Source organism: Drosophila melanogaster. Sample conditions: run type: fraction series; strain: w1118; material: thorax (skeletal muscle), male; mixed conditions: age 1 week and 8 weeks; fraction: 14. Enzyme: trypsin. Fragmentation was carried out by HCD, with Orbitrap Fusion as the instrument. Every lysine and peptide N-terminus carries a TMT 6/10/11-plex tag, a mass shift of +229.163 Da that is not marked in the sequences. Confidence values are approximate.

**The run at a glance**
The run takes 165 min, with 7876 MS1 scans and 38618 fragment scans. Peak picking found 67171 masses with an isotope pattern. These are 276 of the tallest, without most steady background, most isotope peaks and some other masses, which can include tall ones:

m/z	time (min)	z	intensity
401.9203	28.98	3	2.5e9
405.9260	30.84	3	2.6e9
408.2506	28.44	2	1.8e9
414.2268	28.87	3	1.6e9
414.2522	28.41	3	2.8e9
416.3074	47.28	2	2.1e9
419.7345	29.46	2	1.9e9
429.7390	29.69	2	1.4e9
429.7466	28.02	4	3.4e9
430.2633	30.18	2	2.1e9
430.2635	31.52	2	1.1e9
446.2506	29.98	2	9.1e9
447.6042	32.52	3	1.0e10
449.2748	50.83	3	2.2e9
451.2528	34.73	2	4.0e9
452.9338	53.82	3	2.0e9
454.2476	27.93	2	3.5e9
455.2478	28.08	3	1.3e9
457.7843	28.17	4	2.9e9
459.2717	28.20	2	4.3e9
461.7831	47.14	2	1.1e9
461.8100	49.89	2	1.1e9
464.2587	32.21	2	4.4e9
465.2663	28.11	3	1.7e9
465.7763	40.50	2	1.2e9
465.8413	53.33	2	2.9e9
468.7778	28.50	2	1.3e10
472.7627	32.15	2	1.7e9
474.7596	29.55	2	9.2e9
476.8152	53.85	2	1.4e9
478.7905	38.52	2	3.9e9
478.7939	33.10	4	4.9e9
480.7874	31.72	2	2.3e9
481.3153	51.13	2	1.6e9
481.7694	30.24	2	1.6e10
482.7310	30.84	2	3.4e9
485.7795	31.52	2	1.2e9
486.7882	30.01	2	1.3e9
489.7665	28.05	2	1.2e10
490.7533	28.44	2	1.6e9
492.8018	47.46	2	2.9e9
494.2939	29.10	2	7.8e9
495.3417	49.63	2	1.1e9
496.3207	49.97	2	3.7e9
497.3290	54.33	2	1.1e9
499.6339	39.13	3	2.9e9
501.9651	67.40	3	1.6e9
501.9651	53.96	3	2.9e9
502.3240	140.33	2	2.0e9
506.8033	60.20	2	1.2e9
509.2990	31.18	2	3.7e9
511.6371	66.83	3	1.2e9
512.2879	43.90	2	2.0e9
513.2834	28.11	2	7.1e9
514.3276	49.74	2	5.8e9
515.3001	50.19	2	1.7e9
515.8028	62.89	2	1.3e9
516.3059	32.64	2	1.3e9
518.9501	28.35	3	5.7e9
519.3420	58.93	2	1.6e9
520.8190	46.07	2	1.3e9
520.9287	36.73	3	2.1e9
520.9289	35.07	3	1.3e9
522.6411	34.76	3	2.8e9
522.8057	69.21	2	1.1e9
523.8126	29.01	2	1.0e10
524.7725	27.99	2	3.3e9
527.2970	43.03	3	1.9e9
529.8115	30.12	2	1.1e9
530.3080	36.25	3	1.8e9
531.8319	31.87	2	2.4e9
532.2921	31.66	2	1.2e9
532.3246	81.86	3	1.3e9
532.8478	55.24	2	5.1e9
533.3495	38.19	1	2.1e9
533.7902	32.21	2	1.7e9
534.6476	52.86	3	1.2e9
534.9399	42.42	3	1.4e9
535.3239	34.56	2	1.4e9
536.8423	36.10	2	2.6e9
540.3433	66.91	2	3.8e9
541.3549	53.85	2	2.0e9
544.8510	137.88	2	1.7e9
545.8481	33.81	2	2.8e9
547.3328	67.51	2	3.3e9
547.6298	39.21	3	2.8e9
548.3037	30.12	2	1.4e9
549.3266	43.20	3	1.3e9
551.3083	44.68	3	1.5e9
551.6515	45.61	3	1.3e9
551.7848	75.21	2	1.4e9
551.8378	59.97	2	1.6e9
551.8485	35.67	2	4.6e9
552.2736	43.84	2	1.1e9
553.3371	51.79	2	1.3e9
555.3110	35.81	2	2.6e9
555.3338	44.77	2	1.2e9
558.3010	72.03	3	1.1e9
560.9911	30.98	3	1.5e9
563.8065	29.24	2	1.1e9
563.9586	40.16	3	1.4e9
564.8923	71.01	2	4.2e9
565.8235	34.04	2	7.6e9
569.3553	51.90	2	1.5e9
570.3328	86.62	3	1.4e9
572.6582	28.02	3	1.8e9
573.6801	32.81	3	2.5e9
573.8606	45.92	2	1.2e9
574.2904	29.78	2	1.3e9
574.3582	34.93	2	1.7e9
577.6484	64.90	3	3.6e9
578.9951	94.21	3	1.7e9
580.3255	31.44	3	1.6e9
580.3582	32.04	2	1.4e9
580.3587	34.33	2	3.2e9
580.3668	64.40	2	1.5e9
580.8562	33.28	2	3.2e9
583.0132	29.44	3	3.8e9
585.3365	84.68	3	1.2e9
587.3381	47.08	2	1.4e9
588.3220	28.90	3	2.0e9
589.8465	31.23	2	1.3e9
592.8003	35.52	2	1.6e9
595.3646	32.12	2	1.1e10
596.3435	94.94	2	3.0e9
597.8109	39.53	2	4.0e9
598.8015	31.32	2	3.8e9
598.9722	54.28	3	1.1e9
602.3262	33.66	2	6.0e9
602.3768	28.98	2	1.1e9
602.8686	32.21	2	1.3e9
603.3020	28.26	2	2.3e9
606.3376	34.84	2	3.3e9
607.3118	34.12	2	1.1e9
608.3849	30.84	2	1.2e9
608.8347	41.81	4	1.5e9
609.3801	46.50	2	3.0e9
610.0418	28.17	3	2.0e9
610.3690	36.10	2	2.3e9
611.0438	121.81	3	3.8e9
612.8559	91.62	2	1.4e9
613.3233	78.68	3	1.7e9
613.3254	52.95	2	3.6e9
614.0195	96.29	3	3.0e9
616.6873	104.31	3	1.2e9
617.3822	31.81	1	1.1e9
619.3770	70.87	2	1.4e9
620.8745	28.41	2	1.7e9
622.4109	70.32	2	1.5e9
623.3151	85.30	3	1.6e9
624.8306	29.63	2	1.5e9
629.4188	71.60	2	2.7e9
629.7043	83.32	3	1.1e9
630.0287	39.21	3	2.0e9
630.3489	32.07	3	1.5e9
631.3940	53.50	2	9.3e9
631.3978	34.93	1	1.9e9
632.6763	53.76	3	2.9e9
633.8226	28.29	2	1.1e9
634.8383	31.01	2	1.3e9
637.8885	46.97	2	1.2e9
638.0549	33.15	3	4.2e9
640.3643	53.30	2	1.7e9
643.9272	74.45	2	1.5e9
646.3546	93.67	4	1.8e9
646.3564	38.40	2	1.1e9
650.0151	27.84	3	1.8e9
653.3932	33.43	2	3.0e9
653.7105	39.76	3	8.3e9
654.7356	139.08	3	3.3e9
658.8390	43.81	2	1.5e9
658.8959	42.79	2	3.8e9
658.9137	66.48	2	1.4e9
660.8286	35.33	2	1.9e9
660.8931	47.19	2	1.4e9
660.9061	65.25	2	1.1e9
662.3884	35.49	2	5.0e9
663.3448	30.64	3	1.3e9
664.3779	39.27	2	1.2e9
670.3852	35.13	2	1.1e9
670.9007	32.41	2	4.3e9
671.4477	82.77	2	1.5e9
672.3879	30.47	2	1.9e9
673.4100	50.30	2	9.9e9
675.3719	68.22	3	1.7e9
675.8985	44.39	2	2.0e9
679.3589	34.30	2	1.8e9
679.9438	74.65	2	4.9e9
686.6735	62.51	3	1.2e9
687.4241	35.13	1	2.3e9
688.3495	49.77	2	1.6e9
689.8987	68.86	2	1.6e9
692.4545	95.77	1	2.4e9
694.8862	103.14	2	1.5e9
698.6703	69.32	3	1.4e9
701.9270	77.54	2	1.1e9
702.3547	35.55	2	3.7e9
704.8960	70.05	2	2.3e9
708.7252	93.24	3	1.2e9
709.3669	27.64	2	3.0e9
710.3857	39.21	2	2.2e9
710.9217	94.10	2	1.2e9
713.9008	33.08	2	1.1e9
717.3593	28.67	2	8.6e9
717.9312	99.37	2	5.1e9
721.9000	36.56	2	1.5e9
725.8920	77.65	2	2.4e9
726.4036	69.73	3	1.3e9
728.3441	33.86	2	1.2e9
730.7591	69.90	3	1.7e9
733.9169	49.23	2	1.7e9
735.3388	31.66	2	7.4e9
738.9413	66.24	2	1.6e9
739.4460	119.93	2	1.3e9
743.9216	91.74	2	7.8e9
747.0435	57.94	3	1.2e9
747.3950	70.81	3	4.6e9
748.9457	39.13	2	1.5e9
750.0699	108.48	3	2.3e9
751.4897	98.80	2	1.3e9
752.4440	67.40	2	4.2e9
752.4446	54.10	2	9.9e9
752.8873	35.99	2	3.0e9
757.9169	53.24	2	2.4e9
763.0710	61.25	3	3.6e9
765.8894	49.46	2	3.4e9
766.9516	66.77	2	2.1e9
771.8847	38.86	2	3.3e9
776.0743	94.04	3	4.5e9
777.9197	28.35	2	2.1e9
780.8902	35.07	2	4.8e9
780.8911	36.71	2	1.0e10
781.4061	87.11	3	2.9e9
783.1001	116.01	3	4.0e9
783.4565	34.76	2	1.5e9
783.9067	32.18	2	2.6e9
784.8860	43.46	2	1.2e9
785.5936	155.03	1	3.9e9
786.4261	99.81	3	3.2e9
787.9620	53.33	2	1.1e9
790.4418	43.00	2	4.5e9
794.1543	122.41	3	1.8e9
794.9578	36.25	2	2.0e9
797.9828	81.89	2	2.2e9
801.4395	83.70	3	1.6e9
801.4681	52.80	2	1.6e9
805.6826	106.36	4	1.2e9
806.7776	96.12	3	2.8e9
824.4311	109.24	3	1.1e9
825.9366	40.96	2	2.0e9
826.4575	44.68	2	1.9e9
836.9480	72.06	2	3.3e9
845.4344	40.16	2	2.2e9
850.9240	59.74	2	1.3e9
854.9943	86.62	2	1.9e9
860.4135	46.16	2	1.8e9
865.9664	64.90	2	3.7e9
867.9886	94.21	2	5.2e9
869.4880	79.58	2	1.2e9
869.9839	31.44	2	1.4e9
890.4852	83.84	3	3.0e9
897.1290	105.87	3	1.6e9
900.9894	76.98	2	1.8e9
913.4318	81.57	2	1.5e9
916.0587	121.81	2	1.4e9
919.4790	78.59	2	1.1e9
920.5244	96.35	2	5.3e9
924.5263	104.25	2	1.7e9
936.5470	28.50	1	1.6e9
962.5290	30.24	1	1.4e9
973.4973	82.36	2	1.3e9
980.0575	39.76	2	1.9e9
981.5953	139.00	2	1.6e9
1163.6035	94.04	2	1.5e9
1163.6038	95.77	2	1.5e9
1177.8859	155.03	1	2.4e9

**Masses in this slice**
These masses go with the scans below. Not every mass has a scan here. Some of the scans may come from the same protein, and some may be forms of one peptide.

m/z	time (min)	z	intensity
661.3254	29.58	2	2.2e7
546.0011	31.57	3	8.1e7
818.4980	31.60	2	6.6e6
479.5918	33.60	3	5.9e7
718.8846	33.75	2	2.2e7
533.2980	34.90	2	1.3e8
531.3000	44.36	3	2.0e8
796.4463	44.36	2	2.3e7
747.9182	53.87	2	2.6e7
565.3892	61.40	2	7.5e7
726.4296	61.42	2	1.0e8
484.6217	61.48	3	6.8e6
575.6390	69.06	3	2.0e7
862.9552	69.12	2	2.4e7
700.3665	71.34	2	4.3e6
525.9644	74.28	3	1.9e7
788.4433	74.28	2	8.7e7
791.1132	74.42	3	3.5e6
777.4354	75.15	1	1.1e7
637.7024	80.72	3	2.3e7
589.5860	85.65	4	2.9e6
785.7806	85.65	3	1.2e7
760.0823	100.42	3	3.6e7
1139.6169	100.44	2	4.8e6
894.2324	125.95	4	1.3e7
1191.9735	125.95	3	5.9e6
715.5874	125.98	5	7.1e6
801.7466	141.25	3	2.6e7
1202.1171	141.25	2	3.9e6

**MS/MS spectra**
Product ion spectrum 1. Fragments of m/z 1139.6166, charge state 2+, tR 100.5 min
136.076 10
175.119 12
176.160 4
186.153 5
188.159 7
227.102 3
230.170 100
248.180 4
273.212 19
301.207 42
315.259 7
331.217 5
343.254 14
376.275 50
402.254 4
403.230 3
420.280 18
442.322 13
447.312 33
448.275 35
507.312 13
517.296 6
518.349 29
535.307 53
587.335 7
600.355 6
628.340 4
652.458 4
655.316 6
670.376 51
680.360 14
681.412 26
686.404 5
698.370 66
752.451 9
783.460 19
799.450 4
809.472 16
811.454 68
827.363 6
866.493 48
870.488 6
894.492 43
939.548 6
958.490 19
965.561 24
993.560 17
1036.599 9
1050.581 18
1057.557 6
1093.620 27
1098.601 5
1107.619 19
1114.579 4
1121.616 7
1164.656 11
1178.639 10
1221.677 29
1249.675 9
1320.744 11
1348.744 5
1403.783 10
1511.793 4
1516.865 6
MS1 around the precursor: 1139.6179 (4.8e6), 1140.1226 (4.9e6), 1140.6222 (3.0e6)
What each peak is: 376.28 is y1, 447.31 is y2, 518.35 is y3, 681.41 is y4, 752.45 is y5, 809.47 is y6, 866.49 is y7, 965.56 is y8, 1036.60 is y9, 1093.62 is y10, 1164.66 is y11, 1221.68 is y12, 1320.74 is y13, 301.21 is b1, 448.28 is b2, 535.31 is b3, 698.37 is b4, 811.45 is b5, 958.49 is b6, 1057.56 is b7, 1114.58 is b8, 1403.78 is y14-CH4SO, 1516.87 is y15-CH4SO, 517.30 is b3-H2O, 680.36 is b4-H2O, 894.49 is b6-CH4SO, 993.56 is b7-CH4SO, 1050.58 is b8-CH4SO, 1121.62 is b9-CH4SO, 1178.64 is b10-CH4SO, 1249.68 is b11-CH4SO, 1348.74 is b12-CH4SO, 273.21 is a1, 420.28 is a2, 507.31 is a3, 670.38 is a4, 783.46 is a5, 1107.62 is p-CH4SO^2, 136.08 is immonium Y, 230.17 is whole tag
Best match: AFSYLM(ox)VGAGAVGGAYAAK
P(correct): 0.99
Source protein: Cytochrome b-c1 complex subunit Rieske, mitochondrial (RFeSP, Q9VQ29)

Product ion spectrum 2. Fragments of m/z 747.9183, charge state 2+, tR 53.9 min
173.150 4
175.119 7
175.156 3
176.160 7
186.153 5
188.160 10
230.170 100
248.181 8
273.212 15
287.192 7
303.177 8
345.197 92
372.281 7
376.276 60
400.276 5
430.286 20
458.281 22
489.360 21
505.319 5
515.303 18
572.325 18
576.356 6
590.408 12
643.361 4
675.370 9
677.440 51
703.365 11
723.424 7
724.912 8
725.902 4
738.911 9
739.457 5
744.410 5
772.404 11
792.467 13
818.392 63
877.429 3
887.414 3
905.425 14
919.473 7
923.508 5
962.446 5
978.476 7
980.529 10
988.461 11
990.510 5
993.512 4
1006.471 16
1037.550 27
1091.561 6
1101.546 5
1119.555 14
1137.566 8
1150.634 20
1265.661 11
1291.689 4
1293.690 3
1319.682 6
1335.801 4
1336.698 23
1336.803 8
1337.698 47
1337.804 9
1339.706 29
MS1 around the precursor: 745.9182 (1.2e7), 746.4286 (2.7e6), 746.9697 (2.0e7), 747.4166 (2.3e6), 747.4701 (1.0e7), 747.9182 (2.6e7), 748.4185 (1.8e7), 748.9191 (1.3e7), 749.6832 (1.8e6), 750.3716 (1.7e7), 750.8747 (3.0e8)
What each peak is: 376.28 is y1, 489.36 is y2, 590.41 is y3, 677.44 is y4, 792.47 is y5, 923.51 is y6, 980.53 is y7, 1037.55 is y8, 1150.63 is y9, 345.20 is b1, 458.28 is b2, 515.30 is b3, 572.33 is b4, 703.37 is b5, 818.39 is b6, 905.43 is b7, 1006.47 is b8, 1119.56 is b9, 887.41 is b7-H2O, 988.46 is b8-H2O, 1101.55 is b9-H2O, 430.29 is a2, 675.37 is a5, 877.43 is a7, 978.48 is a8, 1091.56 is a9, 738.91 is p-H2O^2, 230.17 is whole tag
Best match: DIGGMDSTLK
P(correct): 0.99
Source protein: Smallminded, isoform A (smid, Q9VS62)

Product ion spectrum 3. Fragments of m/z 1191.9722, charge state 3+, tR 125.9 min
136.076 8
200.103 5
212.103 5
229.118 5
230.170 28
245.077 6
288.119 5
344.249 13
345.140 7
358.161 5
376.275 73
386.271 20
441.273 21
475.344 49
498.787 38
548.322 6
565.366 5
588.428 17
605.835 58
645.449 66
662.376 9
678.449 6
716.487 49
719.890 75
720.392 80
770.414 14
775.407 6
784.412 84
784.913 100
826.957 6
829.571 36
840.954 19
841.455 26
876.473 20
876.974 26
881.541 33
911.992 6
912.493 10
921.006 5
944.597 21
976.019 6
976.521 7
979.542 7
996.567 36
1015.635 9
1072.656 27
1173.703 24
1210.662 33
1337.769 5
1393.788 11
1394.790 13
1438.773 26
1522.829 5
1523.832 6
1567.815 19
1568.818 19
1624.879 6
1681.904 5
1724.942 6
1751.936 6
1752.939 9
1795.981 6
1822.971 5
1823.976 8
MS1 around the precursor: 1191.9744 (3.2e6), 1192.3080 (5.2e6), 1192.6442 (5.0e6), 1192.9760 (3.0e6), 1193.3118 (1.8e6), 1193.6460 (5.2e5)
What each peak is: 376.28 is y1, 475.34 is y2, 588.43 is y3, 645.45 is y4, 716.49 is y5, 829.57 is y6, 944.60 is y7, 1015.64 is y8, 1072.66 is y9, 1173.70 is y10, 1393.79 is y12, 1522.83 is y13, 386.27 is b1, 881.54 is b6, 441.27 is b6^2, 996.57 is b7, 498.79 is b7^2, 548.32 is b8^2, 1210.66 is b9, 605.84 is b9^2, 662.38 is b10^2, 1438.77 is b11, 719.89 is b11^2, 1567.82 is b12, 784.41 is b12^2, 840.95 is b13^2, 1751.94 is b14, 876.47 is b14^2, 1822.97 is b15, 911.99 is b15^2, 976.02 is b16^2, 565.37 is b3-NH3, 678.45 is b4-NH3, 979.54 is b7-NH3, 775.41 is b12-H2O^2, 200.10 is internal AQ, 229.12 is internal DL, 245.08 is internal DE, 288.12 is internal TEG, 345.14 is internal TGAD, 358.16 is internal LDE, 136.08 is immonium Y, 230.17 is whole tag, 720.39 is b11^2 iso1, 784.91 is b12^2 iso1, 841.46 is b13^2 iso1, 876.97 is b14^2 iso1, 912.49 is b15^2 iso1, 976.52 is b16^2 iso1, 1394.79 is y12 iso1, 1523.83 is y13 iso1, 1568.82 is b12 iso1, 1752.94 is b14 iso1, 1823.98 is b15 iso1
Best match: RPVLADDVDLDEIAAQTEGYTGADLAGLVK
P(correct): 0.99
Source protein: Smallminded, isoform A (smid, Q9VS62)

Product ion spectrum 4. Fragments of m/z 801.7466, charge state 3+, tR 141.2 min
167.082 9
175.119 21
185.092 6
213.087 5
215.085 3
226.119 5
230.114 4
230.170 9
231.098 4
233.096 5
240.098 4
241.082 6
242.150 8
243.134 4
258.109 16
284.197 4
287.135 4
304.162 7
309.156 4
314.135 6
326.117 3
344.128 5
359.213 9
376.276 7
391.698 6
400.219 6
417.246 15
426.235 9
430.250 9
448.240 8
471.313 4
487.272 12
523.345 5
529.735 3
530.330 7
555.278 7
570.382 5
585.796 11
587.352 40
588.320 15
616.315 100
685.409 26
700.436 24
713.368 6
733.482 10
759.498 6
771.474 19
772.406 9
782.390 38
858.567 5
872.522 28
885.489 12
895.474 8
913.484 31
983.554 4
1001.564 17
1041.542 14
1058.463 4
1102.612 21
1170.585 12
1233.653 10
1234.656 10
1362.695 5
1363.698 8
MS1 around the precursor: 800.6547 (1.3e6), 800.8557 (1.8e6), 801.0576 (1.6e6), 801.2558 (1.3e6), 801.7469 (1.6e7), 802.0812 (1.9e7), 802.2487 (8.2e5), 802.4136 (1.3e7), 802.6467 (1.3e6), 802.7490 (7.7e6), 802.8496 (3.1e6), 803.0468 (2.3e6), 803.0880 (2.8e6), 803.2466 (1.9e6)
What each peak is: 175.12 is y1, 304.16 is y2, 417.25 is y3, 530.33 is y4, 587.35 is y5, 700.44 is y6, 771.47 is y7, 872.52 is y8, 1001.56 is y9, 1102.61 is y10, 1233.65 is y11, 1362.70 is y12, 359.21 is b1, 430.25 is b2, 487.27 is b3, 616.32 is b4, 713.37 is b5, 913.48 is b7, 1041.54 is b8, 1170.59 is b9, 287.14 is y2-NH3, 400.22 is y3-NH3, 983.55 is y9-H2O, 782.39 is b6-H2O, 895.47 is b7-H2O, 588.32 is a4, 885.49 is a7, 167.08 is internal PS-H2O, 185.09 is internal PS, 213.09 is internal TE-H2O, 215.09 is internal MT-H2O, 230.11 is internal QE-CO, 231.10 is internal TE, 233.10 is internal MT, 240.10 is internal QE-H2O, 242.15 is internal LQ, 243.13 is internal LE, 258.11 is internal QE, 284.20 is internal LGI, 314.14 is internal EPS, 426.24 is internal PSLQ, 555.28 is internal PSLQE, 230.17 is whole tag, 1234.66 is y11 iso1, 1363.70 is y12 iso1
Best match: EAGEPSLQEMTETALGILER
P(correct): 0.99
Source protein: Alkaline phosphatase 4 (Alp4, Q24238)

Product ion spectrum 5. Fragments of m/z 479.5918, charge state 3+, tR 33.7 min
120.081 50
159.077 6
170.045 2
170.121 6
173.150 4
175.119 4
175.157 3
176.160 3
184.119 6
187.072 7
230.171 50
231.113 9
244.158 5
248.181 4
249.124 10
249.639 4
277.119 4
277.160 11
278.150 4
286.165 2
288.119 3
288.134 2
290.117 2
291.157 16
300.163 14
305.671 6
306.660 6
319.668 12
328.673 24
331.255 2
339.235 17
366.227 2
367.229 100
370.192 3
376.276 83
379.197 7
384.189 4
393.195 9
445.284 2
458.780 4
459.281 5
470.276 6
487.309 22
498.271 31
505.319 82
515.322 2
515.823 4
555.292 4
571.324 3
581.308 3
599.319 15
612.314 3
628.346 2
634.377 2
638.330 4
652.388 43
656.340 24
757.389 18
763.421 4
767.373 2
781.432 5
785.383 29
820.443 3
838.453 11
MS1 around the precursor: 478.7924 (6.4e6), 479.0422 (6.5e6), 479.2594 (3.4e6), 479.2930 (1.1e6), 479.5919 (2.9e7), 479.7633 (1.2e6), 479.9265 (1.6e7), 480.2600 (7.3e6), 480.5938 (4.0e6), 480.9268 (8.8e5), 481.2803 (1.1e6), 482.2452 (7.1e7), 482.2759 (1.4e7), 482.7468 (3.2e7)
What each peak is: 376.28 is y1, 505.32 is y2, 652.39 is y3, 781.43 is y4, 838.45 is y5, 367.23 is b1, 184.12 is b1^2, 498.27 is b2, 249.64 is b2^2, 599.32 is b3, 300.16 is b3^2, 656.34 is b4, 328.67 is b4^2, 785.38 is b5, 393.20 is b5^2, 487.31 is y2-H2O, 244.16 is y2-H2O^2, 634.38 is y3-H2O, 763.42 is y4-H2O, 820.44 is y5-H2O, 581.31 is b3-H2O, 291.16 is b3-H2O^2, 638.33 is b4-H2O, 319.67 is b4-H2O^2, 767.37 is b5-H2O, 384.19 is b5-H2O^2, 339.24 is a1, 470.28 is a2, 571.32 is a3, 628.35 is a4, 757.39 is a5, 159.08 is internal TG, 187.07 is internal GE, 249.12 is internal EF-CO, 277.12 is internal EF, 288.12 is internal TGE, 290.12 is internal MTG, 120.08 is immonium F, 230.17 is whole tag
Best match: HMTGEFEK
P(correct): 0.99
Source protein: GTP-binding nuclear protein Ran (Ran, Q9VZ23)

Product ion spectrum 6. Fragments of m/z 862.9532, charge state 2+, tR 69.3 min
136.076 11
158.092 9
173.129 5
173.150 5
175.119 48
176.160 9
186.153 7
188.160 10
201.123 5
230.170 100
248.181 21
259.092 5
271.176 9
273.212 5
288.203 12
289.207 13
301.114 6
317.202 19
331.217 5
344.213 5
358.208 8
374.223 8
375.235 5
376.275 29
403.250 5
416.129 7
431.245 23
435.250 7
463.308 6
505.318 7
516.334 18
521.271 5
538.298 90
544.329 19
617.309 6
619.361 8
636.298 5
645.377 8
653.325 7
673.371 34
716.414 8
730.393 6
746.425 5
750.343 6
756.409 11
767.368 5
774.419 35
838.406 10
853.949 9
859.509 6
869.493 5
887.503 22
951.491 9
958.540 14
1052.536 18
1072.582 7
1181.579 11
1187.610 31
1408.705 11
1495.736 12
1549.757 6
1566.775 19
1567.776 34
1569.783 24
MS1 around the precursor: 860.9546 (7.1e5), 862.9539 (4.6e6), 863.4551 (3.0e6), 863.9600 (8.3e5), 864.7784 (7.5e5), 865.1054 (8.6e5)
What each peak is: 175.12 is y1, 288.20 is y2, 375.24 is y3, 538.30 is y4, 653.33 is y5, 767.37 is y6, 838.41 is y7, 951.49 is y8, 1052.54 is y9, 1181.58 is y10, 1408.71 is y13, 317.20 is b1, 374.22 is b2, 431.25 is b3, 544.33 is b4, 673.37 is b5, 774.42 is b6, 887.50 is b7, 958.54 is b8, 1072.58 is b9, 1187.61 is b10, 158.09 is y1-NH3, 271.18 is y2-NH3, 358.21 is y3-NH3, 521.27 is y4-NH3, 636.30 is y5-NH3, 750.34 is y6-NH3, 756.41 is b6-H2O, 869.49 is b7-H2O, 289.21 is a1, 403.25 is a3, 516.33 is a4, 645.38 is a5, 746.43 is a6, 859.51 is a7, 853.95 is p-H2O^2, 173.13 is internal SL-CO, 201.12 is internal SL, 301.11 is internal AND, 136.08 is immonium Y, 230.17 is whole tag
Best match: SGGIETLANDYSLR
P(correct): 0.99
Source protein: Hsc70Cb, isoform G (Hsp110, M9MSL3)

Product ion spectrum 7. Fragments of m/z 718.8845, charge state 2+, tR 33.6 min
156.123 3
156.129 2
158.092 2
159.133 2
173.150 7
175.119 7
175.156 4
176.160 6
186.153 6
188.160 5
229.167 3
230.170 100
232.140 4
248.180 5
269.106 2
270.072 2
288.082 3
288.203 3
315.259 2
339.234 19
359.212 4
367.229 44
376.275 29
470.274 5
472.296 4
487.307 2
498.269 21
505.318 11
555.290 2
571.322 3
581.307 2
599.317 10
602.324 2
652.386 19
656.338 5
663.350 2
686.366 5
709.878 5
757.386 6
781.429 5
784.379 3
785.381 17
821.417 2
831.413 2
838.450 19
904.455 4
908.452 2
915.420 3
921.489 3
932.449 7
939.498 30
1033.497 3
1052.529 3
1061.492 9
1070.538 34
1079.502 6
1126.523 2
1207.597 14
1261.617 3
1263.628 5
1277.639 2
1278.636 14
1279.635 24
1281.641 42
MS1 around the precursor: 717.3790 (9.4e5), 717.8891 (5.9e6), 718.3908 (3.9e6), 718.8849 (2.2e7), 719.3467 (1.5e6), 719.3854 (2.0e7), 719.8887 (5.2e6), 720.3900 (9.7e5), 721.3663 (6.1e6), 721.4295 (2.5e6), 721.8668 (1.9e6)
The same neutral mass as scan 5, at another charge and at about the same time. Shared peaks include scan 5's b3, b4, b5, y1, y2, y3, y4 and y5.
What each peak is: 376.28 is y1, 505.32 is y2, 652.39 is y3, 781.43 is y4, 838.45 is y5, 939.50 is y6, 1070.54 is y7, 367.23 is b1, 498.27 is b2, 599.32 is b3, 656.34 is b4, 785.38 is b5, 932.45 is b6, 1061.49 is b7, 487.31 is y2-H2O, 821.42 is y5-NH3, 921.49 is y6-H2O, 1052.53 is y7-H2O, 581.31 is b3-H2O, 339.23 is a1, 470.27 is a2, 571.32 is a3, 757.39 is a5, 904.46 is a6, 1033.50 is a7, 709.88 is p-H2O^2, 230.17 is whole tag
Best match: HMTGEFEK
P(correct): 0.99
Source protein: GTP-binding nuclear protein Ran (Ran, Q9VZ23)

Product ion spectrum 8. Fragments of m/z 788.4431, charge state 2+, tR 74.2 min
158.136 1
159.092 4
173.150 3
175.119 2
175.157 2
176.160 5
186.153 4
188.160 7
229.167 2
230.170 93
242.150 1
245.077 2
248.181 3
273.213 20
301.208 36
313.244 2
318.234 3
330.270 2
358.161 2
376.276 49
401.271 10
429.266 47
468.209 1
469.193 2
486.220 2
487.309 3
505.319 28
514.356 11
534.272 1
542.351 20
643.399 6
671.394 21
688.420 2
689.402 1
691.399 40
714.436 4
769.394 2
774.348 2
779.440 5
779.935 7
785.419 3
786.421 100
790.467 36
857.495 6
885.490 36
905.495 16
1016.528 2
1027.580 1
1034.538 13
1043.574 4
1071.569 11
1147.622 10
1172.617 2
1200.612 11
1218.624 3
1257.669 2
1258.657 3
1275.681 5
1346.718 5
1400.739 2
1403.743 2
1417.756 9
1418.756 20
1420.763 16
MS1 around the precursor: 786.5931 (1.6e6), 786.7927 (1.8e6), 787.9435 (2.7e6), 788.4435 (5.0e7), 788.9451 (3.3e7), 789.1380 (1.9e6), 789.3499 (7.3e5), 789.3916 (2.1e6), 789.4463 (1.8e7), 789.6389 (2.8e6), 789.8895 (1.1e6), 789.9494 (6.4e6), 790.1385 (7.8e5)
What each peak is: 376.28 is y1, 505.32 is y2, 691.40 is y3, 790.47 is y4, 905.50 is y5, 1034.54 is y6, 1147.62 is y7, 1275.68 is y8, 301.21 is b1, 429.27 is b2, 542.35 is b3, 671.39 is b4, 786.42 is b5, 885.49 is b6, 1071.57 is b7, 1200.61 is b8, 487.31 is y2-H2O, 1016.53 is y6-H2O, 1257.67 is y8-H2O, 1258.66 is y8-NH3, 769.39 is b5-NH3, 273.21 is a1, 401.27 is a2, 514.36 is a3, 643.40 is a4, 857.50 is a6, 1043.57 is a7, 1172.62 is a8, 779.44 is p-H2O^2, 779.94 is p-NH3^2, 242.15 is internal QL, 245.08 is internal ED, 358.16 is internal LED, 486.22 is internal QLED, 159.09 is immonium W, 230.17 is whole tag
Best match: AQLEDVWEK
P(correct): 0.99
Source protein: Calcium binding EF-hand protein (NUCB1, O16124)

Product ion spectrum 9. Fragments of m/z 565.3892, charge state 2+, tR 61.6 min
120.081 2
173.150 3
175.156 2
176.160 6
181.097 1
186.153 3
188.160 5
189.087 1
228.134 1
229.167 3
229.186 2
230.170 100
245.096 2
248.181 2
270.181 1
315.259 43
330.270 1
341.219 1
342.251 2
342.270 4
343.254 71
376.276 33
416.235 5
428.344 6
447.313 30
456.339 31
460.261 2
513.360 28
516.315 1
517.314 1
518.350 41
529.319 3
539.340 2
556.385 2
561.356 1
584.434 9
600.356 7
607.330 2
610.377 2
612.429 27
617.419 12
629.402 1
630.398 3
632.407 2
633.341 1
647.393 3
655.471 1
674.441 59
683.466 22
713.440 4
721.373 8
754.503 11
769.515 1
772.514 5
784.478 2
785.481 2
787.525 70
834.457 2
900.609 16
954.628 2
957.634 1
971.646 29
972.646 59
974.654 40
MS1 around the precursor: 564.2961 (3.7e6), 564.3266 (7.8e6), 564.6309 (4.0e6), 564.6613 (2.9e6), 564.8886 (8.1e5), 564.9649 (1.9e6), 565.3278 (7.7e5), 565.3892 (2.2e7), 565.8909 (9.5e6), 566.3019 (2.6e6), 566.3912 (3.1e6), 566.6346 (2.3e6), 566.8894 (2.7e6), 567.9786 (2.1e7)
What each peak is: 376.28 is y1, 447.31 is y2, 518.35 is y3, 617.42 is y4, 674.44 is y5, 787.53 is y6, 343.25 is b1, 456.34 is b2, 513.36 is b3, 612.43 is b4, 683.47 is b5, 754.50 is b6, 315.26 is a1, 428.34 is a2, 584.43 is a4, 655.47 is a5, 556.39 is p-H2O^2, 228.13 is internal GVA, 270.18 is internal IGV, 341.22 is internal IGVA, 230.17 is whole tag
Best match: IIGVAAK
P(correct): 0.99
Source protein: Hsc70Cb, isoform G (Hsp110, M9MSL3)

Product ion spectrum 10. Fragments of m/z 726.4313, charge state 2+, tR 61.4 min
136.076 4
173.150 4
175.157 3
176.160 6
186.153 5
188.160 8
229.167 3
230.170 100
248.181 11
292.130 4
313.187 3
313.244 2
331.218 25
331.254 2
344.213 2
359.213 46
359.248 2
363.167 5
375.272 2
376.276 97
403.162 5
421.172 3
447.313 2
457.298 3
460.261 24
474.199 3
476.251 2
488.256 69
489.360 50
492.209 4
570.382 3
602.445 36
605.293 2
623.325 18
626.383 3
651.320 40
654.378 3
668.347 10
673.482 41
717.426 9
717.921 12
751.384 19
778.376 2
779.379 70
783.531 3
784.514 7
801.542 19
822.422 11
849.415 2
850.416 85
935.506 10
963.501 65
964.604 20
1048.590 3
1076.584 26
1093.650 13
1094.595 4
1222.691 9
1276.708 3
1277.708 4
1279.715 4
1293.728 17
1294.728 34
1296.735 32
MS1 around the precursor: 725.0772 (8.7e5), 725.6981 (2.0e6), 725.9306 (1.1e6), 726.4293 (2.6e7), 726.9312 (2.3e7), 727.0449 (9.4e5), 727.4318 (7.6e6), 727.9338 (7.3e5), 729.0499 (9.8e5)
What each peak is: 376.28 is y1, 489.36 is y2, 602.45 is y3, 673.48 is y4, 801.54 is y5, 964.60 is y6, 1093.65 is y7, 359.21 is b1, 488.26 is b2, 651.32 is b3, 779.38 is b4, 850.42 is b5, 963.50 is b6, 1076.58 is b7, 359.25 is y1-NH3, 784.51 is y5-NH3, 331.22 is a1, 460.26 is a2, 623.33 is a3, 751.38 is a4, 822.42 is a5, 935.51 is a6, 1048.59 is a7, 717.43 is p-H2O^2, 717.92 is p-NH3^2, 292.13 is internal YQ, 313.19 is internal QAL, 363.17 is internal YQA, 403.16 is internal EYQ-H2O, 421.17 is internal EYQ, 476.25 is internal YQAL, 492.21 is internal EYQA, 136.08 is immonium Y, 230.17 is whole tag
Best match: EEYQALIK
P(correct): 0.99
Source protein: Ubiquitin-fold modifier-conjugating enzyme 1 (Ufc1, Q7K1Z5)

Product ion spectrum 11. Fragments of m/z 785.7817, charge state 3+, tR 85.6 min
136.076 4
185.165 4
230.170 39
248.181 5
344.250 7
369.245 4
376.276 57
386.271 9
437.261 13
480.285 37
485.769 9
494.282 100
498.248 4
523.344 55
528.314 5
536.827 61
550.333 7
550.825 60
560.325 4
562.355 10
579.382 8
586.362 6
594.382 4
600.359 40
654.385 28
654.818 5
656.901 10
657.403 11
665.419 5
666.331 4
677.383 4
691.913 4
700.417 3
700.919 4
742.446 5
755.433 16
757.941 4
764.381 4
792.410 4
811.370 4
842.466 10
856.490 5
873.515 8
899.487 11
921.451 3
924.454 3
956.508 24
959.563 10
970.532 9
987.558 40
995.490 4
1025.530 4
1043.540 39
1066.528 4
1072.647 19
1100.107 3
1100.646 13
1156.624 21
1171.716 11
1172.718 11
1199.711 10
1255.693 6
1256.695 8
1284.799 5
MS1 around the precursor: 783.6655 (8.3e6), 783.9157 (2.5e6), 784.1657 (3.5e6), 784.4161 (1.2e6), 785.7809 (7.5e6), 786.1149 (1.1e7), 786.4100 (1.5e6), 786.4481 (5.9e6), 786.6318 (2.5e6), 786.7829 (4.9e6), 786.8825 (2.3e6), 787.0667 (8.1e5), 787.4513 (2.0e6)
What each peak is: 376.28 is y1, 523.34 is y2, 654.39 is y3, 755.43 is y4, 842.47 is y5, 899.49 is y6, 956.51 is y7, 1043.54 is y8, 1156.62 is y9, 1255.69 is y10, 386.27 is b1, 873.52 is b5, 437.26 is b5^2, 987.56 is b6, 494.28 is b6^2, 1100.65 is b7, 550.83 is b7^2, 1199.71 is b8, 600.36 is b8^2, 656.90 is b9^2, 700.42 is b10^2, 1025.53 is y8-H2O, 579.38 is b3-NH3, 742.45 is b4-NH3, 856.49 is b5-NH3, 970.53 is b6-NH3, 485.77 is b6-NH3^2, 959.56 is a6, 1072.65 is a7, 1171.72 is a8, 136.08 is immonium Y, 230.17 is whole tag, 657.40 is b9^2 iso1, 700.92 is b10^2 iso1, 1172.72 is a8 iso1, 1256.70 is y10 iso1
Best match: RPLYNNIVLSGGSTMFK
P(correct): 0.99
Source protein: Actin-related protein 3 (Arp3, P32392)

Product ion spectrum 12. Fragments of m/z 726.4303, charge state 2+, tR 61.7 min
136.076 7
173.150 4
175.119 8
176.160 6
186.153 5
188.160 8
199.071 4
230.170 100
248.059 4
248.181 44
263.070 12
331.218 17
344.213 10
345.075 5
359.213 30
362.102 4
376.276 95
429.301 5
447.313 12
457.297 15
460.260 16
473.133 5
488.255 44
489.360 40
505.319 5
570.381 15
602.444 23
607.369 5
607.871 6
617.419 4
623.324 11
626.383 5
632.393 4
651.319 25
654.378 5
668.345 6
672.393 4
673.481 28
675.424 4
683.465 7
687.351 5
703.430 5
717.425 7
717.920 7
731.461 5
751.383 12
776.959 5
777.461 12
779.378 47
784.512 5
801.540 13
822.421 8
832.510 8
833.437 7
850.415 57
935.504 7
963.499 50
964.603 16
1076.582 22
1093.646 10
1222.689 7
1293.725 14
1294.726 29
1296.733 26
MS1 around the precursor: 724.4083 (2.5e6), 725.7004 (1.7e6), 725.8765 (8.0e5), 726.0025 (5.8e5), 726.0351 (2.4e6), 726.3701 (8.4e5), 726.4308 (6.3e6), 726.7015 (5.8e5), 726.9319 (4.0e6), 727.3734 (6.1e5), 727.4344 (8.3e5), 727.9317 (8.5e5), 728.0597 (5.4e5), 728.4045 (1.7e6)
Same precursor as scan 10 and at about the same time. Shared peaks include that scan's b7, y1, y2, y3, y4, y5, y6 and y7.
What each peak is: 376.28 is y1, 489.36 is y2, 602.44 is y3, 673.48 is y4, 801.54 is y5, 964.60 is y6, 1093.65 is y7, 359.21 is b1, 488.26 is b2, 651.32 is b3, 779.38 is b4, 850.42 is b5, 963.50 is b6, 1076.58 is b7, 784.51 is y5-NH3, 331.22 is a1, 460.26 is a2, 623.32 is a3, 751.38 is a4, 822.42 is a5, 935.50 is a6, 717.43 is p-H2O^2, 717.92 is p-NH3^2, 136.08 is immonium Y, 230.17 is whole tag
Best match: EEYQALIK
P(correct): 0.99
Source protein: Ubiquitin-fold modifier-conjugating enzyme 1 (Ufc1, Q7K1Z5)

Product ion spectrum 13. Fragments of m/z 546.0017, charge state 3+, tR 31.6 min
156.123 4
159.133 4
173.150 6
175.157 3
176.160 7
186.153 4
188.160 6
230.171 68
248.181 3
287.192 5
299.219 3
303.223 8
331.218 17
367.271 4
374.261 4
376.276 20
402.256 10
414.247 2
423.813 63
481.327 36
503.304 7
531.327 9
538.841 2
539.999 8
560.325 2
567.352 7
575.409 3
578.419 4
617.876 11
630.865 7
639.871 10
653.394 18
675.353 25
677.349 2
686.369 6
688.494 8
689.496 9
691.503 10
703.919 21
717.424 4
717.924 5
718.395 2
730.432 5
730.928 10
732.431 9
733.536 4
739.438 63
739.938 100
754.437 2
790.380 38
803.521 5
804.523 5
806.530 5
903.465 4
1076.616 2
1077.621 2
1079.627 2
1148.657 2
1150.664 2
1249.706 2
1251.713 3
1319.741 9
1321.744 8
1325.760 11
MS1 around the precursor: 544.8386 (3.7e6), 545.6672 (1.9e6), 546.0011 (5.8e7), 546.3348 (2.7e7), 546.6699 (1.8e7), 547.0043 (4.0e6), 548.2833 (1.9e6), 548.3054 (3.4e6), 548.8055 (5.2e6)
What each peak is: 376.28 is y1, 733.54 is y2, 367.27 is y2^2, 423.81 is y3^2, 481.33 is y4^2, 538.84 is y5^2, 567.35 is y6^2, 617.88 is y7^2, 653.39 is y8^2, 331.22 is b1, 402.26 is b2, 503.30 is b3, 560.33 is b4, 675.35 is b5, 790.38 is b6, 903.47 is b7, 630.87 is b8^2, 303.22 is a1, 374.26 is a2, 540.00 is p-H2O^3, 230.17 is whole tag
Best match: TATGDDIKK
P(correct): 0.99
Source protein: DnaJ homolog subfamily C member 5 homolog (Csp, Q03751)

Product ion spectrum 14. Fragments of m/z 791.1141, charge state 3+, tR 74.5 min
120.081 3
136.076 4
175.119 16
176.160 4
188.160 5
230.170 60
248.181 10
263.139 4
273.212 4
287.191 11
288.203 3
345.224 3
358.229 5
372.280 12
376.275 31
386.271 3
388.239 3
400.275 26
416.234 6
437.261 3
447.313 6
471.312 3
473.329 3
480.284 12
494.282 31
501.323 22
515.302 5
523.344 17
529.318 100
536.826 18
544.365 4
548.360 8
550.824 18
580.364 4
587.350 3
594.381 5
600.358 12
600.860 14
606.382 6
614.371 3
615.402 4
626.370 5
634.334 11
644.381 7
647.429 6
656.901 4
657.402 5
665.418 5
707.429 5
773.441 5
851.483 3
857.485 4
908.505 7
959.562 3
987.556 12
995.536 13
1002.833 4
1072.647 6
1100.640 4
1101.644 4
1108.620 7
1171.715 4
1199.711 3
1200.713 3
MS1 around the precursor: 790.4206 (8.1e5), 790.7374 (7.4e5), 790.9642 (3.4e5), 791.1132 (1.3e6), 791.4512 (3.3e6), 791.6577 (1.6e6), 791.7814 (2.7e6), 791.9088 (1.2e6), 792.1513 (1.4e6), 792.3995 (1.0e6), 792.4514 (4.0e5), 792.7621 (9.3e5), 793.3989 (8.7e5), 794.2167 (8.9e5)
Against scan 11, this peptide measures about 16.00 Da heavier. Recurring here: scan 11's b6^2, b7, b7^2, b8, b8^2, b9^2, y1 and y2.
What each peak is: 376.28 is y1, 523.34 is y2, 386.27 is b1, 437.26 is b5^2, 987.56 is b6, 494.28 is b6^2, 1100.64 is b7, 550.82 is b7^2, 1199.71 is b8, 600.36 is b8^2, 656.90 is b9^2, 851.48 is b14^2, 606.38 is y3-CH4SO, 707.43 is y4-CH4SO, 908.51 is y7-CH4SO, 995.54 is y8-CH4SO, 1108.62 is y9-CH4SO, 959.56 is a6, 1072.65 is a7, 1171.72 is a8, 120.08 is immonium F, 136.08 is immonium Y, 230.17 is whole tag, 600.86 is b8^2 iso1, 657.40 is b9^2 iso1, 1101.64 is b7 iso1, 1200.71 is b8 iso1
Best match: RPLYNNIVLSGGSTM(ox)FK
P(correct): 0.99
Source protein: Actin-related protein 3 (Arp3, P32392)

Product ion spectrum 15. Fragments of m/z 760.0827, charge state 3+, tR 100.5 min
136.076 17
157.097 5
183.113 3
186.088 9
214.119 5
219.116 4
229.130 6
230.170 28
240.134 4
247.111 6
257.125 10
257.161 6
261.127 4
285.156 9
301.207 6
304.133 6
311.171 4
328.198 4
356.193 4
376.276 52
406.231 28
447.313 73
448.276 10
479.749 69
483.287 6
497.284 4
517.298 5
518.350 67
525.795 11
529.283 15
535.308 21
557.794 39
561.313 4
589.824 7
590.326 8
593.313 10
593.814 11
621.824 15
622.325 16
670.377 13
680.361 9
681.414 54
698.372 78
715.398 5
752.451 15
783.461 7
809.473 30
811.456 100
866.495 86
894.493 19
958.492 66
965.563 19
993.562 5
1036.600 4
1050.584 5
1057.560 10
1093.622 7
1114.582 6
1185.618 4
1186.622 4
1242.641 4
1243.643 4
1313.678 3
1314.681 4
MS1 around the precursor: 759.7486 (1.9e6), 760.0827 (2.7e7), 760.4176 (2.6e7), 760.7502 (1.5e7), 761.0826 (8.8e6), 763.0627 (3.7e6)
The same neutral mass as scan 1, in a different charge state and at about the same time. The peaks in common include scan 1's y3, y4, y5, y6, y7, y8, y9 and y10.
What each peak is: 376.28 is y1, 447.31 is y2, 518.35 is y3, 681.41 is y4, 752.45 is y5, 809.47 is y6, 866.50 is y7, 965.56 is y8, 483.29 is y8^2, 1036.60 is y9, 1093.62 is y10, 301.21 is b1, 448.28 is b2, 535.31 is b3, 698.37 is b4, 811.46 is b5, 958.49 is b6, 1057.56 is b7, 1114.58 is b8, 1185.62 is b9, 1242.64 is b10, 1313.68 is b11, 517.30 is b3-H2O, 680.36 is b4-H2O, 894.49 is b6-CH4SO, 993.56 is b7-CH4SO, 1050.58 is b8-CH4SO, 670.38 is a4, 783.46 is a5, 157.10 is internal VG, 186.09 is internal GAG, 214.12 is internal VGG, 219.12 is internal M(ox)V-CO, 247.11 is internal M(ox)V, 257.13 is internal GAGA, 261.13 is internal LM(ox), 285.16 is internal VGAG, 304.13 is internal M(ox)VG, 136.08 is immonium Y, 230.17 is whole tag, 1186.62 is b9 iso1, 1243.64 is b10 iso1, 1314.68 is b11 iso1
Best match: AFSYLM(ox)VGAGAVGGAYAAK
P(correct): 0.99
Source protein: Cytochrome b-c1 complex subunit Rieske, mitochondrial (RFeSP, Q9VQ29)

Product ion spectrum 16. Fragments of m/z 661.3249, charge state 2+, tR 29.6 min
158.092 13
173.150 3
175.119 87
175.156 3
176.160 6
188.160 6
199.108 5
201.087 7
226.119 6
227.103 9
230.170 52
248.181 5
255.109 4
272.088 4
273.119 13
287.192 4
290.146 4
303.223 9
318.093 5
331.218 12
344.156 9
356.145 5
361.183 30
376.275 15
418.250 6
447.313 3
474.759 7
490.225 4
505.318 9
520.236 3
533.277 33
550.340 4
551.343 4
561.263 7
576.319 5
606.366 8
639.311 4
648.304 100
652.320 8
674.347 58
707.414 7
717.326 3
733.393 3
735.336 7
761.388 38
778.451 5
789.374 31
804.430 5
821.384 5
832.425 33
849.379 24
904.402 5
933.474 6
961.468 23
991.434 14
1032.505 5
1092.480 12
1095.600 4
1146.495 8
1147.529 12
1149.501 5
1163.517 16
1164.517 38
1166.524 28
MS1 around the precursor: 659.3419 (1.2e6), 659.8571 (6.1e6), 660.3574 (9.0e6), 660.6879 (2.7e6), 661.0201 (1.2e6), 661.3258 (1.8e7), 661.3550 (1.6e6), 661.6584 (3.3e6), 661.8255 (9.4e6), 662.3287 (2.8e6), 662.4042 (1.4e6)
What each peak is: 175.12 is y1, 290.15 is y2, 361.18 is y3, 490.23 is y4, 561.26 is y5, 674.35 is y6, 789.37 is y7, 904.40 is y8, 991.43 is y9, 331.22 is b1, 418.25 is b2, 533.28 is b3, 648.30 is b4, 761.39 is b5, 832.43 is b6, 961.47 is b7, 1032.51 is b8, 1147.53 is b9, 158.09 is y1-NH3, 273.12 is y2-NH3, 344.16 is y3-NH3, 303.22 is a1, 733.39 is a5, 804.43 is a6, 933.47 is a7, 652.32 is p-H2O^2, 201.09 is internal AE, 318.09 is internal SDD, 230.17 is whole tag
Best match: TSDDLAEADR
P(correct): 0.99
Source protein: Calcium binding EF-hand protein (NUCB1, O16124)

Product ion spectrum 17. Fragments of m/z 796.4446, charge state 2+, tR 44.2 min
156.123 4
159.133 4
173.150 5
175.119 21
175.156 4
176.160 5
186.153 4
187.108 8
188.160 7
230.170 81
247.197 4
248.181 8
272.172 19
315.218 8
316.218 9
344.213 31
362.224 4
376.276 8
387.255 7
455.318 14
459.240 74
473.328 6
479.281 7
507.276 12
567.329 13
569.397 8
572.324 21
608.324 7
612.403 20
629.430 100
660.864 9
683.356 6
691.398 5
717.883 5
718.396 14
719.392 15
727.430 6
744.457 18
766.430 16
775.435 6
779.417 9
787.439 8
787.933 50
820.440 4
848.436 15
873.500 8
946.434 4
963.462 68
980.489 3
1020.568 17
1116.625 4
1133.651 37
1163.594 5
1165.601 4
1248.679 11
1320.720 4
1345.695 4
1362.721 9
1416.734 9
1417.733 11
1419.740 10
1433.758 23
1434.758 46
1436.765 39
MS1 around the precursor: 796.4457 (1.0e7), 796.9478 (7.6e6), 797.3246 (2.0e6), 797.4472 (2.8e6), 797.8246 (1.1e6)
What each peak is: 175.12 is y1, 272.17 is y2, 629.43 is y3, 744.46 is y4, 873.50 is y5, 1020.57 is y6, 1133.65 is y7, 567.33 is y7^2, 1248.68 is y8, 344.21 is b1, 459.24 is b2, 572.32 is b3, 719.39 is b4, 848.44 is b5, 963.46 is b6, 1320.72 is b7, 660.86 is b7^2, 612.40 is y3-NH3, 727.43 is y4-NH3, 1116.63 is y7-NH3, 946.43 is b6-NH3, 316.22 is a1, 691.40 is a4, 820.44 is a5, 787.44 is p-H2O^2, 787.93 is p-NH3^2, 455.32 is internal KP, 230.17 is whole tag
Best match: NDLFEDKPR
P(correct): 0.99
Source protein: Hsc70Cb, isoform G (Hsp110, M9MSL3)

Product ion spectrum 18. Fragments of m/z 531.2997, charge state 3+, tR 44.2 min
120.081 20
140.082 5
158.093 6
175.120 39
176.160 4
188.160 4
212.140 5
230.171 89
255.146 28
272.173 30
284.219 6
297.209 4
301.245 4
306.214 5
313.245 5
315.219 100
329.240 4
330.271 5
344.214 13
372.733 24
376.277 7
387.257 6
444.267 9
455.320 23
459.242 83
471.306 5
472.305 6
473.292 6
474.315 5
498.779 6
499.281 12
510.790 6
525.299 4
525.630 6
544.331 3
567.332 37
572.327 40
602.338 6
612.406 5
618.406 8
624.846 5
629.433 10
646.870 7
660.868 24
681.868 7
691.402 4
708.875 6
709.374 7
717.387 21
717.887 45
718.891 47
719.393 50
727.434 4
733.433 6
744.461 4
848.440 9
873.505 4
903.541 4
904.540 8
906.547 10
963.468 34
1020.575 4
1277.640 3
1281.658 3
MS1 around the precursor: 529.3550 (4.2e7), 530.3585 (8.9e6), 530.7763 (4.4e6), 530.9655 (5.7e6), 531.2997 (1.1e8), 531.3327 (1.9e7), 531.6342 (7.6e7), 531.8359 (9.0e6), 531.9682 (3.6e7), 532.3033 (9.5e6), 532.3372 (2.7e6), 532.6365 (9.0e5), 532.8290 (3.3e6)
Same neutral mass as scan 17, at another charge and at about the same time. The peaks in common include that scan's b7^2, y1, y2, y3, y4, y5, y6 and y7^2.
What each peak is: 175.12 is y1, 272.17 is y2, 629.43 is y3, 315.22 is y3^2, 744.46 is y4, 372.73 is y4^2, 873.51 is y5, 1020.58 is y6, 510.79 is y6^2, 567.33 is y7^2, 624.85 is y8^2, 344.21 is b1, 459.24 is b2, 572.33 is b3, 719.39 is b4, 848.44 is b5, 963.47 is b6, 660.87 is b7^2, 158.09 is y1-NH3, 255.15 is y2-NH3, 612.41 is y3-NH3, 727.43 is y4-NH3, 544.33 is a3, 691.40 is a4, 525.30 is p-H2O^3, 525.63 is p-NH3^3, 455.32 is internal KP, 473.29 is internal DK, 602.34 is internal EDK, 120.08 is immonium F, 230.17 is whole tag
Best match: NDLFEDKPR
P(correct): 0.99
Source protein: Hsc70Cb, isoform G (Hsp110, M9MSL3)

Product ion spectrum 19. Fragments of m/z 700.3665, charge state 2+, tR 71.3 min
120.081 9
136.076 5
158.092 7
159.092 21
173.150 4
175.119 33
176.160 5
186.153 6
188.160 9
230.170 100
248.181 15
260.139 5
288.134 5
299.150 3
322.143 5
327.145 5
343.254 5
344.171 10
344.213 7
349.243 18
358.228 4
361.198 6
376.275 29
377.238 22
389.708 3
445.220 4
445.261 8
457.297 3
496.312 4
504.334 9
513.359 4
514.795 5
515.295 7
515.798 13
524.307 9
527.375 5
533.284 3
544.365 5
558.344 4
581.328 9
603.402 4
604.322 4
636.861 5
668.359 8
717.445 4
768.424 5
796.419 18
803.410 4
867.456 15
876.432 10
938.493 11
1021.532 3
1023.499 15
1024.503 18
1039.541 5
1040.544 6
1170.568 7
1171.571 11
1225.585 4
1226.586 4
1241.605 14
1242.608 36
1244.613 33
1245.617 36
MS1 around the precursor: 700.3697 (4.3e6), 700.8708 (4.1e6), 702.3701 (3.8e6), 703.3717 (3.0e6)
What each peak is: 175.12 is y1, 361.20 is y2, 533.28 is y4, 604.32 is y5, 876.43 is y8, 1023.50 is y9, 377.24 is b1, 524.31 is b2, 581.33 is b3, 668.36 is b4, 796.42 is b5, 867.46 is b6, 938.49 is b7, 1039.54 is b8, 158.09 is y1-NH3, 344.17 is y2-NH3, 445.22 is y3-NH3, 1021.53 is b8-H2O, 349.24 is a1, 496.31 is a2, 768.42 is a5, 120.08 is immonium F, 159.09 is immonium W, 230.17 is whole tag, 1024.50 is y9 iso1, 1040.54 is b8 iso1
Best match: FFGSQAATWR
P(correct): 0.99
Source protein: RH67738p (CG30373, Q8IGB5)

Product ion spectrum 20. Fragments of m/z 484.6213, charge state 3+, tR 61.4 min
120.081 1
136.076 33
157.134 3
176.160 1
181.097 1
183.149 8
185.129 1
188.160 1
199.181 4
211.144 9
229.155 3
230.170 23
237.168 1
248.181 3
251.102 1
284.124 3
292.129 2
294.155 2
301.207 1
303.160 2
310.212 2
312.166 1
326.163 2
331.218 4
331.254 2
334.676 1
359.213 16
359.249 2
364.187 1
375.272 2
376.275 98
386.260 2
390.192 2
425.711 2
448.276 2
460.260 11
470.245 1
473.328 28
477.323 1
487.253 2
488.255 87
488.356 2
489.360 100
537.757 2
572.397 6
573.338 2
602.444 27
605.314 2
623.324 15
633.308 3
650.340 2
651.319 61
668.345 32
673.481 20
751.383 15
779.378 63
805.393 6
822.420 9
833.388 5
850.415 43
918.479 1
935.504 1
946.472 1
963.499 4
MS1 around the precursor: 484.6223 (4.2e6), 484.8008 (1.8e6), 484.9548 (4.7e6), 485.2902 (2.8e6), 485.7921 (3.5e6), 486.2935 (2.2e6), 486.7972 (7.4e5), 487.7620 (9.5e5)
The same neutral mass as scan 12, at another charge and at about the same time. Recurring here: scan 12's b3, b4, b5, b6, y1, y2, y3 and y4.
What each peak is: 376.28 is y1, 489.36 is y2, 602.44 is y3, 673.48 is y4, 359.21 is b1, 488.26 is b2, 651.32 is b3, 779.38 is b4, 850.42 is b5, 963.50 is b6, 359.25 is y1-NH3, 470.25 is b2-H2O, 633.31 is b3-H2O, 833.39 is b5-NH3, 946.47 is b6-NH3, 331.22 is a1, 460.26 is a2, 623.32 is a3, 751.38 is a4, 822.42 is a5, 935.50 is a6, 157.13 is internal AL-CO, 185.13 is internal AL, 292.13 is internal YQ, 136.08 is immonium Y, 230.17 is whole tag
Best match: EEYQALIK
P(correct): 0.99
Source protein: Ubiquitin-fold modifier-conjugating enzyme 1 (Ufc1, Q7K1Z5)

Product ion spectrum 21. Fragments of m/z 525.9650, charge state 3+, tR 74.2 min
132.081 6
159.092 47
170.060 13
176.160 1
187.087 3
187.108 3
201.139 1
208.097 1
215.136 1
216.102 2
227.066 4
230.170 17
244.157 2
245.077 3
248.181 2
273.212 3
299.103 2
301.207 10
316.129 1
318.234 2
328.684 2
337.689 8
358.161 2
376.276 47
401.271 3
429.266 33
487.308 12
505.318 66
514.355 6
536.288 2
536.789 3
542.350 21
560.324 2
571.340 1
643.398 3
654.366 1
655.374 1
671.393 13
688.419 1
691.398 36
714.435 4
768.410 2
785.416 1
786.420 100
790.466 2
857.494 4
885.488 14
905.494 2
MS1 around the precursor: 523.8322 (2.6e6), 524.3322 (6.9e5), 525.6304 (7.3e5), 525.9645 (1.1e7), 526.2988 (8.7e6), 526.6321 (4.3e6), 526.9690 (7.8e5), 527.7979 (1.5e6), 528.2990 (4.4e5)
The same neutral mass as scan 8, in a different charge state and at about the same time. Recurring here: that scan's b4, b5, b6, y1, y2, y3, y4 and y5.
What each peak is: 376.28 is y1, 505.32 is y2, 691.40 is y3, 790.47 is y4, 905.49 is y5, 301.21 is b1, 429.27 is b2, 542.35 is b3, 671.39 is b4, 786.42 is b5, 885.49 is b6, 487.31 is y2-H2O, 244.16 is y2-H2O^2, 337.69 is y3-NH3^2, 654.37 is b4-NH3, 768.41 is b5-H2O, 273.21 is a1, 401.27 is a2, 514.36 is a3, 643.40 is a4, 857.49 is a6, 227.07 is internal ED-H2O, 245.08 is internal ED, 316.13 is internal WE, 358.16 is internal LED, 159.09 is immonium W, 230.17 is whole tag
Best match: AQLEDVWEK
P(correct): 0.99
Source protein: Calcium binding EF-hand protein (NUCB1, O16124)

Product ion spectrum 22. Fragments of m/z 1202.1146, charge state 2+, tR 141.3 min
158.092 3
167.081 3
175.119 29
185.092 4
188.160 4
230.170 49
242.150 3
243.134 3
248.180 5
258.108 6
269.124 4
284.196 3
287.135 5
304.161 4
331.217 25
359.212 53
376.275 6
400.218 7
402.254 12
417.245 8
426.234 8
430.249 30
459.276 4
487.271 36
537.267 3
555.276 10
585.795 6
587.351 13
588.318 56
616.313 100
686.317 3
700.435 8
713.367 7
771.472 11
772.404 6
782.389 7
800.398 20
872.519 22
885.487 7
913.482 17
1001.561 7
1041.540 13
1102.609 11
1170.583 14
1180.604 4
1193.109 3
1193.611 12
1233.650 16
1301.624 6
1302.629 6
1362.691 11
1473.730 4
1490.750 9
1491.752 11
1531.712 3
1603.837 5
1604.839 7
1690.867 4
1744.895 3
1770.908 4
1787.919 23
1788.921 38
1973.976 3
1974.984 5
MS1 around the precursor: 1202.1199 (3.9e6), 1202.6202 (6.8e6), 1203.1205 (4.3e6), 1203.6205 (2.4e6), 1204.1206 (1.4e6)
Same neutral mass as scan 4, in a different charge state and at about the same time. Shared peaks include that scan's y5, y6, y7, y8, y9, y10, y11 and y12.
What each peak is: 175.12 is y1, 304.16 is y2, 417.25 is y3, 587.35 is y5, 700.44 is y6, 771.47 is y7, 872.52 is y8, 1001.56 is y9, 1102.61 is y10, 1233.65 is y11, 1362.69 is y12, 1490.75 is y13, 1603.84 is y14, 1690.87 is y15, 1787.92 is y16, 1973.98 is y18, 359.21 is b1, 430.25 is b2, 487.27 is b3, 616.31 is b4, 713.37 is b5, 800.40 is b6, 913.48 is b7, 1041.54 is b8, 1170.58 is b9, 1301.62 is b10, 1531.71 is b12, 158.09 is y1-NH3, 287.14 is y2-NH3, 400.22 is y3-NH3, 1473.73 is y13-NH3, 782.39 is b6-H2O, 331.22 is a1, 402.25 is a2, 459.28 is a3, 588.32 is a4, 772.40 is a6, 885.49 is a7, 1193.11 is p-H2O^2, 1193.61 is p-NH3^2, 167.08 is internal PS-H2O, 185.09 is internal PS, 242.15 is internal LQ, 243.13 is internal LE, 258.11 is internal QE, 284.20 is internal LGI, 426.23 is internal PSLQ, 555.28 is internal PSLQE, 686.32 is internal PSLQEM, 230.17 is whole tag, 1302.63 is b10 iso1, 1491.75 is y13 iso1, 1604.84 is y14 iso1, 1788.92 is y16 iso1, 1974.98 is y18 iso1
Best match: EAGEPSLQEMTETALGILER
P(correct): 0.99
Source protein: Alkaline phosphatase 4 (Alp4, Q24238)

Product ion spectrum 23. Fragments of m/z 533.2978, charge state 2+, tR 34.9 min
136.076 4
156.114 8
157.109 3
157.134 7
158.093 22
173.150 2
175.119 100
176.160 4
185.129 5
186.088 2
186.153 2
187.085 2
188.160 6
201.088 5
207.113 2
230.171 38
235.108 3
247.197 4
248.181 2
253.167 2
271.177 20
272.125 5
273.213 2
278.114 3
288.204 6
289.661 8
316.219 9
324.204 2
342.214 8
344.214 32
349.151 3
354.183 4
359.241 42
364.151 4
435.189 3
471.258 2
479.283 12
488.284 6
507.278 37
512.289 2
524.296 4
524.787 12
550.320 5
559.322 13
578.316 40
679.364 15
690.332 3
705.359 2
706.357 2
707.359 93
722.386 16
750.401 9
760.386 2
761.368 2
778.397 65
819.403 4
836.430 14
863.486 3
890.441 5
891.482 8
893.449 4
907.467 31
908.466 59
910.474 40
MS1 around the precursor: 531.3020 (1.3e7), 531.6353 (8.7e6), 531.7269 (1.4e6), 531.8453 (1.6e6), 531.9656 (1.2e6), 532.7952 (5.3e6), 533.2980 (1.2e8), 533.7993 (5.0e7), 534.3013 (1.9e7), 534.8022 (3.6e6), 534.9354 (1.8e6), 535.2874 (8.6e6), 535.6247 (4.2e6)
What each peak is: 175.12 is y1, 288.20 is y2, 359.24 is y3, 488.28 is y4, 559.32 is y5, 722.39 is y6, 344.21 is b1, 507.28 is b2, 578.32 is b3, 707.36 is b4, 778.40 is b5, 891.48 is b6, 157.11 is y1-H2O, 158.09 is y1-NH3, 271.18 is y2-NH3, 342.21 is y3-NH3, 471.26 is y4-NH3, 705.36 is y6-NH3, 690.33 is b4-NH3, 760.39 is b5-H2O, 761.37 is b5-NH3, 316.22 is a1, 479.28 is a2, 550.32 is a3, 679.36 is a4, 750.40 is a5, 863.49 is a6, 524.30 is p-H2O^2, 524.79 is p-NH3^2, 157.13 is internal AL-CO, 185.13 is internal AL, 201.09 is internal AE, 207.11 is internal YA-CO, 235.11 is internal YA, 272.13 is internal AEA, 364.15 is internal YAE, 435.19 is internal YAEA, 136.08 is immonium Y, 230.17 is whole tag
Best match: NYAEALR
P(correct): 0.99
Source protein: vesicle-fusing ATPase (Vps4, Q9Y162)

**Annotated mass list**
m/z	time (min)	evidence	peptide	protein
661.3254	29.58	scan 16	TSDDLAEADR	NUCB1
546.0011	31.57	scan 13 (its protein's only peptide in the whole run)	TATGDDIKK	Csp (rests on one peptide)
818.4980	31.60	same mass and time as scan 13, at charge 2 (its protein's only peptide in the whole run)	TATGDDIKK	Csp (rests on one peptide)
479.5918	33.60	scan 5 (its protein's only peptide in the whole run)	HMTGEFEK	Ran (rests on one peptide)
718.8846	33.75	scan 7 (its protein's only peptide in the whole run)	HMTGEFEK	Ran (rests on one peptide)
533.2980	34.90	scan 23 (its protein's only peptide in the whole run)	NYAEALR	Vps4 (rests on one peptide)
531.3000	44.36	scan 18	NDLFEDKPR	Hsp110
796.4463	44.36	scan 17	NDLFEDKPR	Hsp110
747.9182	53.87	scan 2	DIGGMDSTLK	smid
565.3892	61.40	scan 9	IIGVAAK	Hsp110
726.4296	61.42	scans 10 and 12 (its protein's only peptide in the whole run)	EEYQALIK	Ufc1 (rests on one peptide)
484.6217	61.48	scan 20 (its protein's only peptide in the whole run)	EEYQALIK	Ufc1 (rests on one peptide)
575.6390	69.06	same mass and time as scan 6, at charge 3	SGGIETLANDYSLR	Hsp110
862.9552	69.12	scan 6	SGGIETLANDYSLR	Hsp110
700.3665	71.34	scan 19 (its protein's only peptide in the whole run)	FFGSQAATWR	RH67738p (Q8IGB5) (rests on one peptide)
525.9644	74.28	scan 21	AQLEDVWEK	NUCB1
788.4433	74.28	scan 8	AQLEDVWEK	NUCB1
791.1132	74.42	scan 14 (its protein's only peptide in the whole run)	RPLYNNIVLSGGSTM(ox)FK	Arp3 (rests on one peptide)
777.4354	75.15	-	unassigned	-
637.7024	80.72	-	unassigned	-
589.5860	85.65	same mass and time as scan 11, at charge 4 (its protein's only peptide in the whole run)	RPLYNNIVLSGGSTMFK	Arp3 (rests on one peptide)
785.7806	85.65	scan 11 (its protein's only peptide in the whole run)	RPLYNNIVLSGGSTMFK	Arp3 (rests on one peptide)
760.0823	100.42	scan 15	AFSYLM(ox)VGAGAVGGAYAAK	RFeSP
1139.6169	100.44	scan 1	AFSYLM(ox)VGAGAVGGAYAAK	RFeSP
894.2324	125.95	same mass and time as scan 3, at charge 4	RPVLADDVDLDEIAAQTEGYTGADLAGLVK	smid
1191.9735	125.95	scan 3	RPVLADDVDLDEIAAQTEGYTGADLAGLVK	smid
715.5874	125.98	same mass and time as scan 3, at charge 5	RPVLADDVDLDEIAAQTEGYTGADLAGLVK	smid
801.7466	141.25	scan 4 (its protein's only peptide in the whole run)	EAGEPSLQEMTETALGILER	Alp4 (rests on one peptide)
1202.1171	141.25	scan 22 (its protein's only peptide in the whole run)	EAGEPSLQEMTETALGILER	Alp4 (rests on one peptide)

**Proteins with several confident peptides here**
- Scans 2 and 3: 2 peptides of Smallminded, isoform A (smid, Q9VS62). These scans cover residues 252-261 and 850-879 of its 944 residues.
- Scans 6, 9, 17 and 18: 3 peptides of Hsc70Cb, isoform G (Hsp110, M9MSL3). These scans cover residues 20-33, 47-53 and 186-194 of its 836 residues.
- Scans 8, 16 and 21: 2 peptides of Calcium binding EF-hand protein (NUCB1, O16124). These scans cover residues 156-165 and 221-229 of its 569 residues.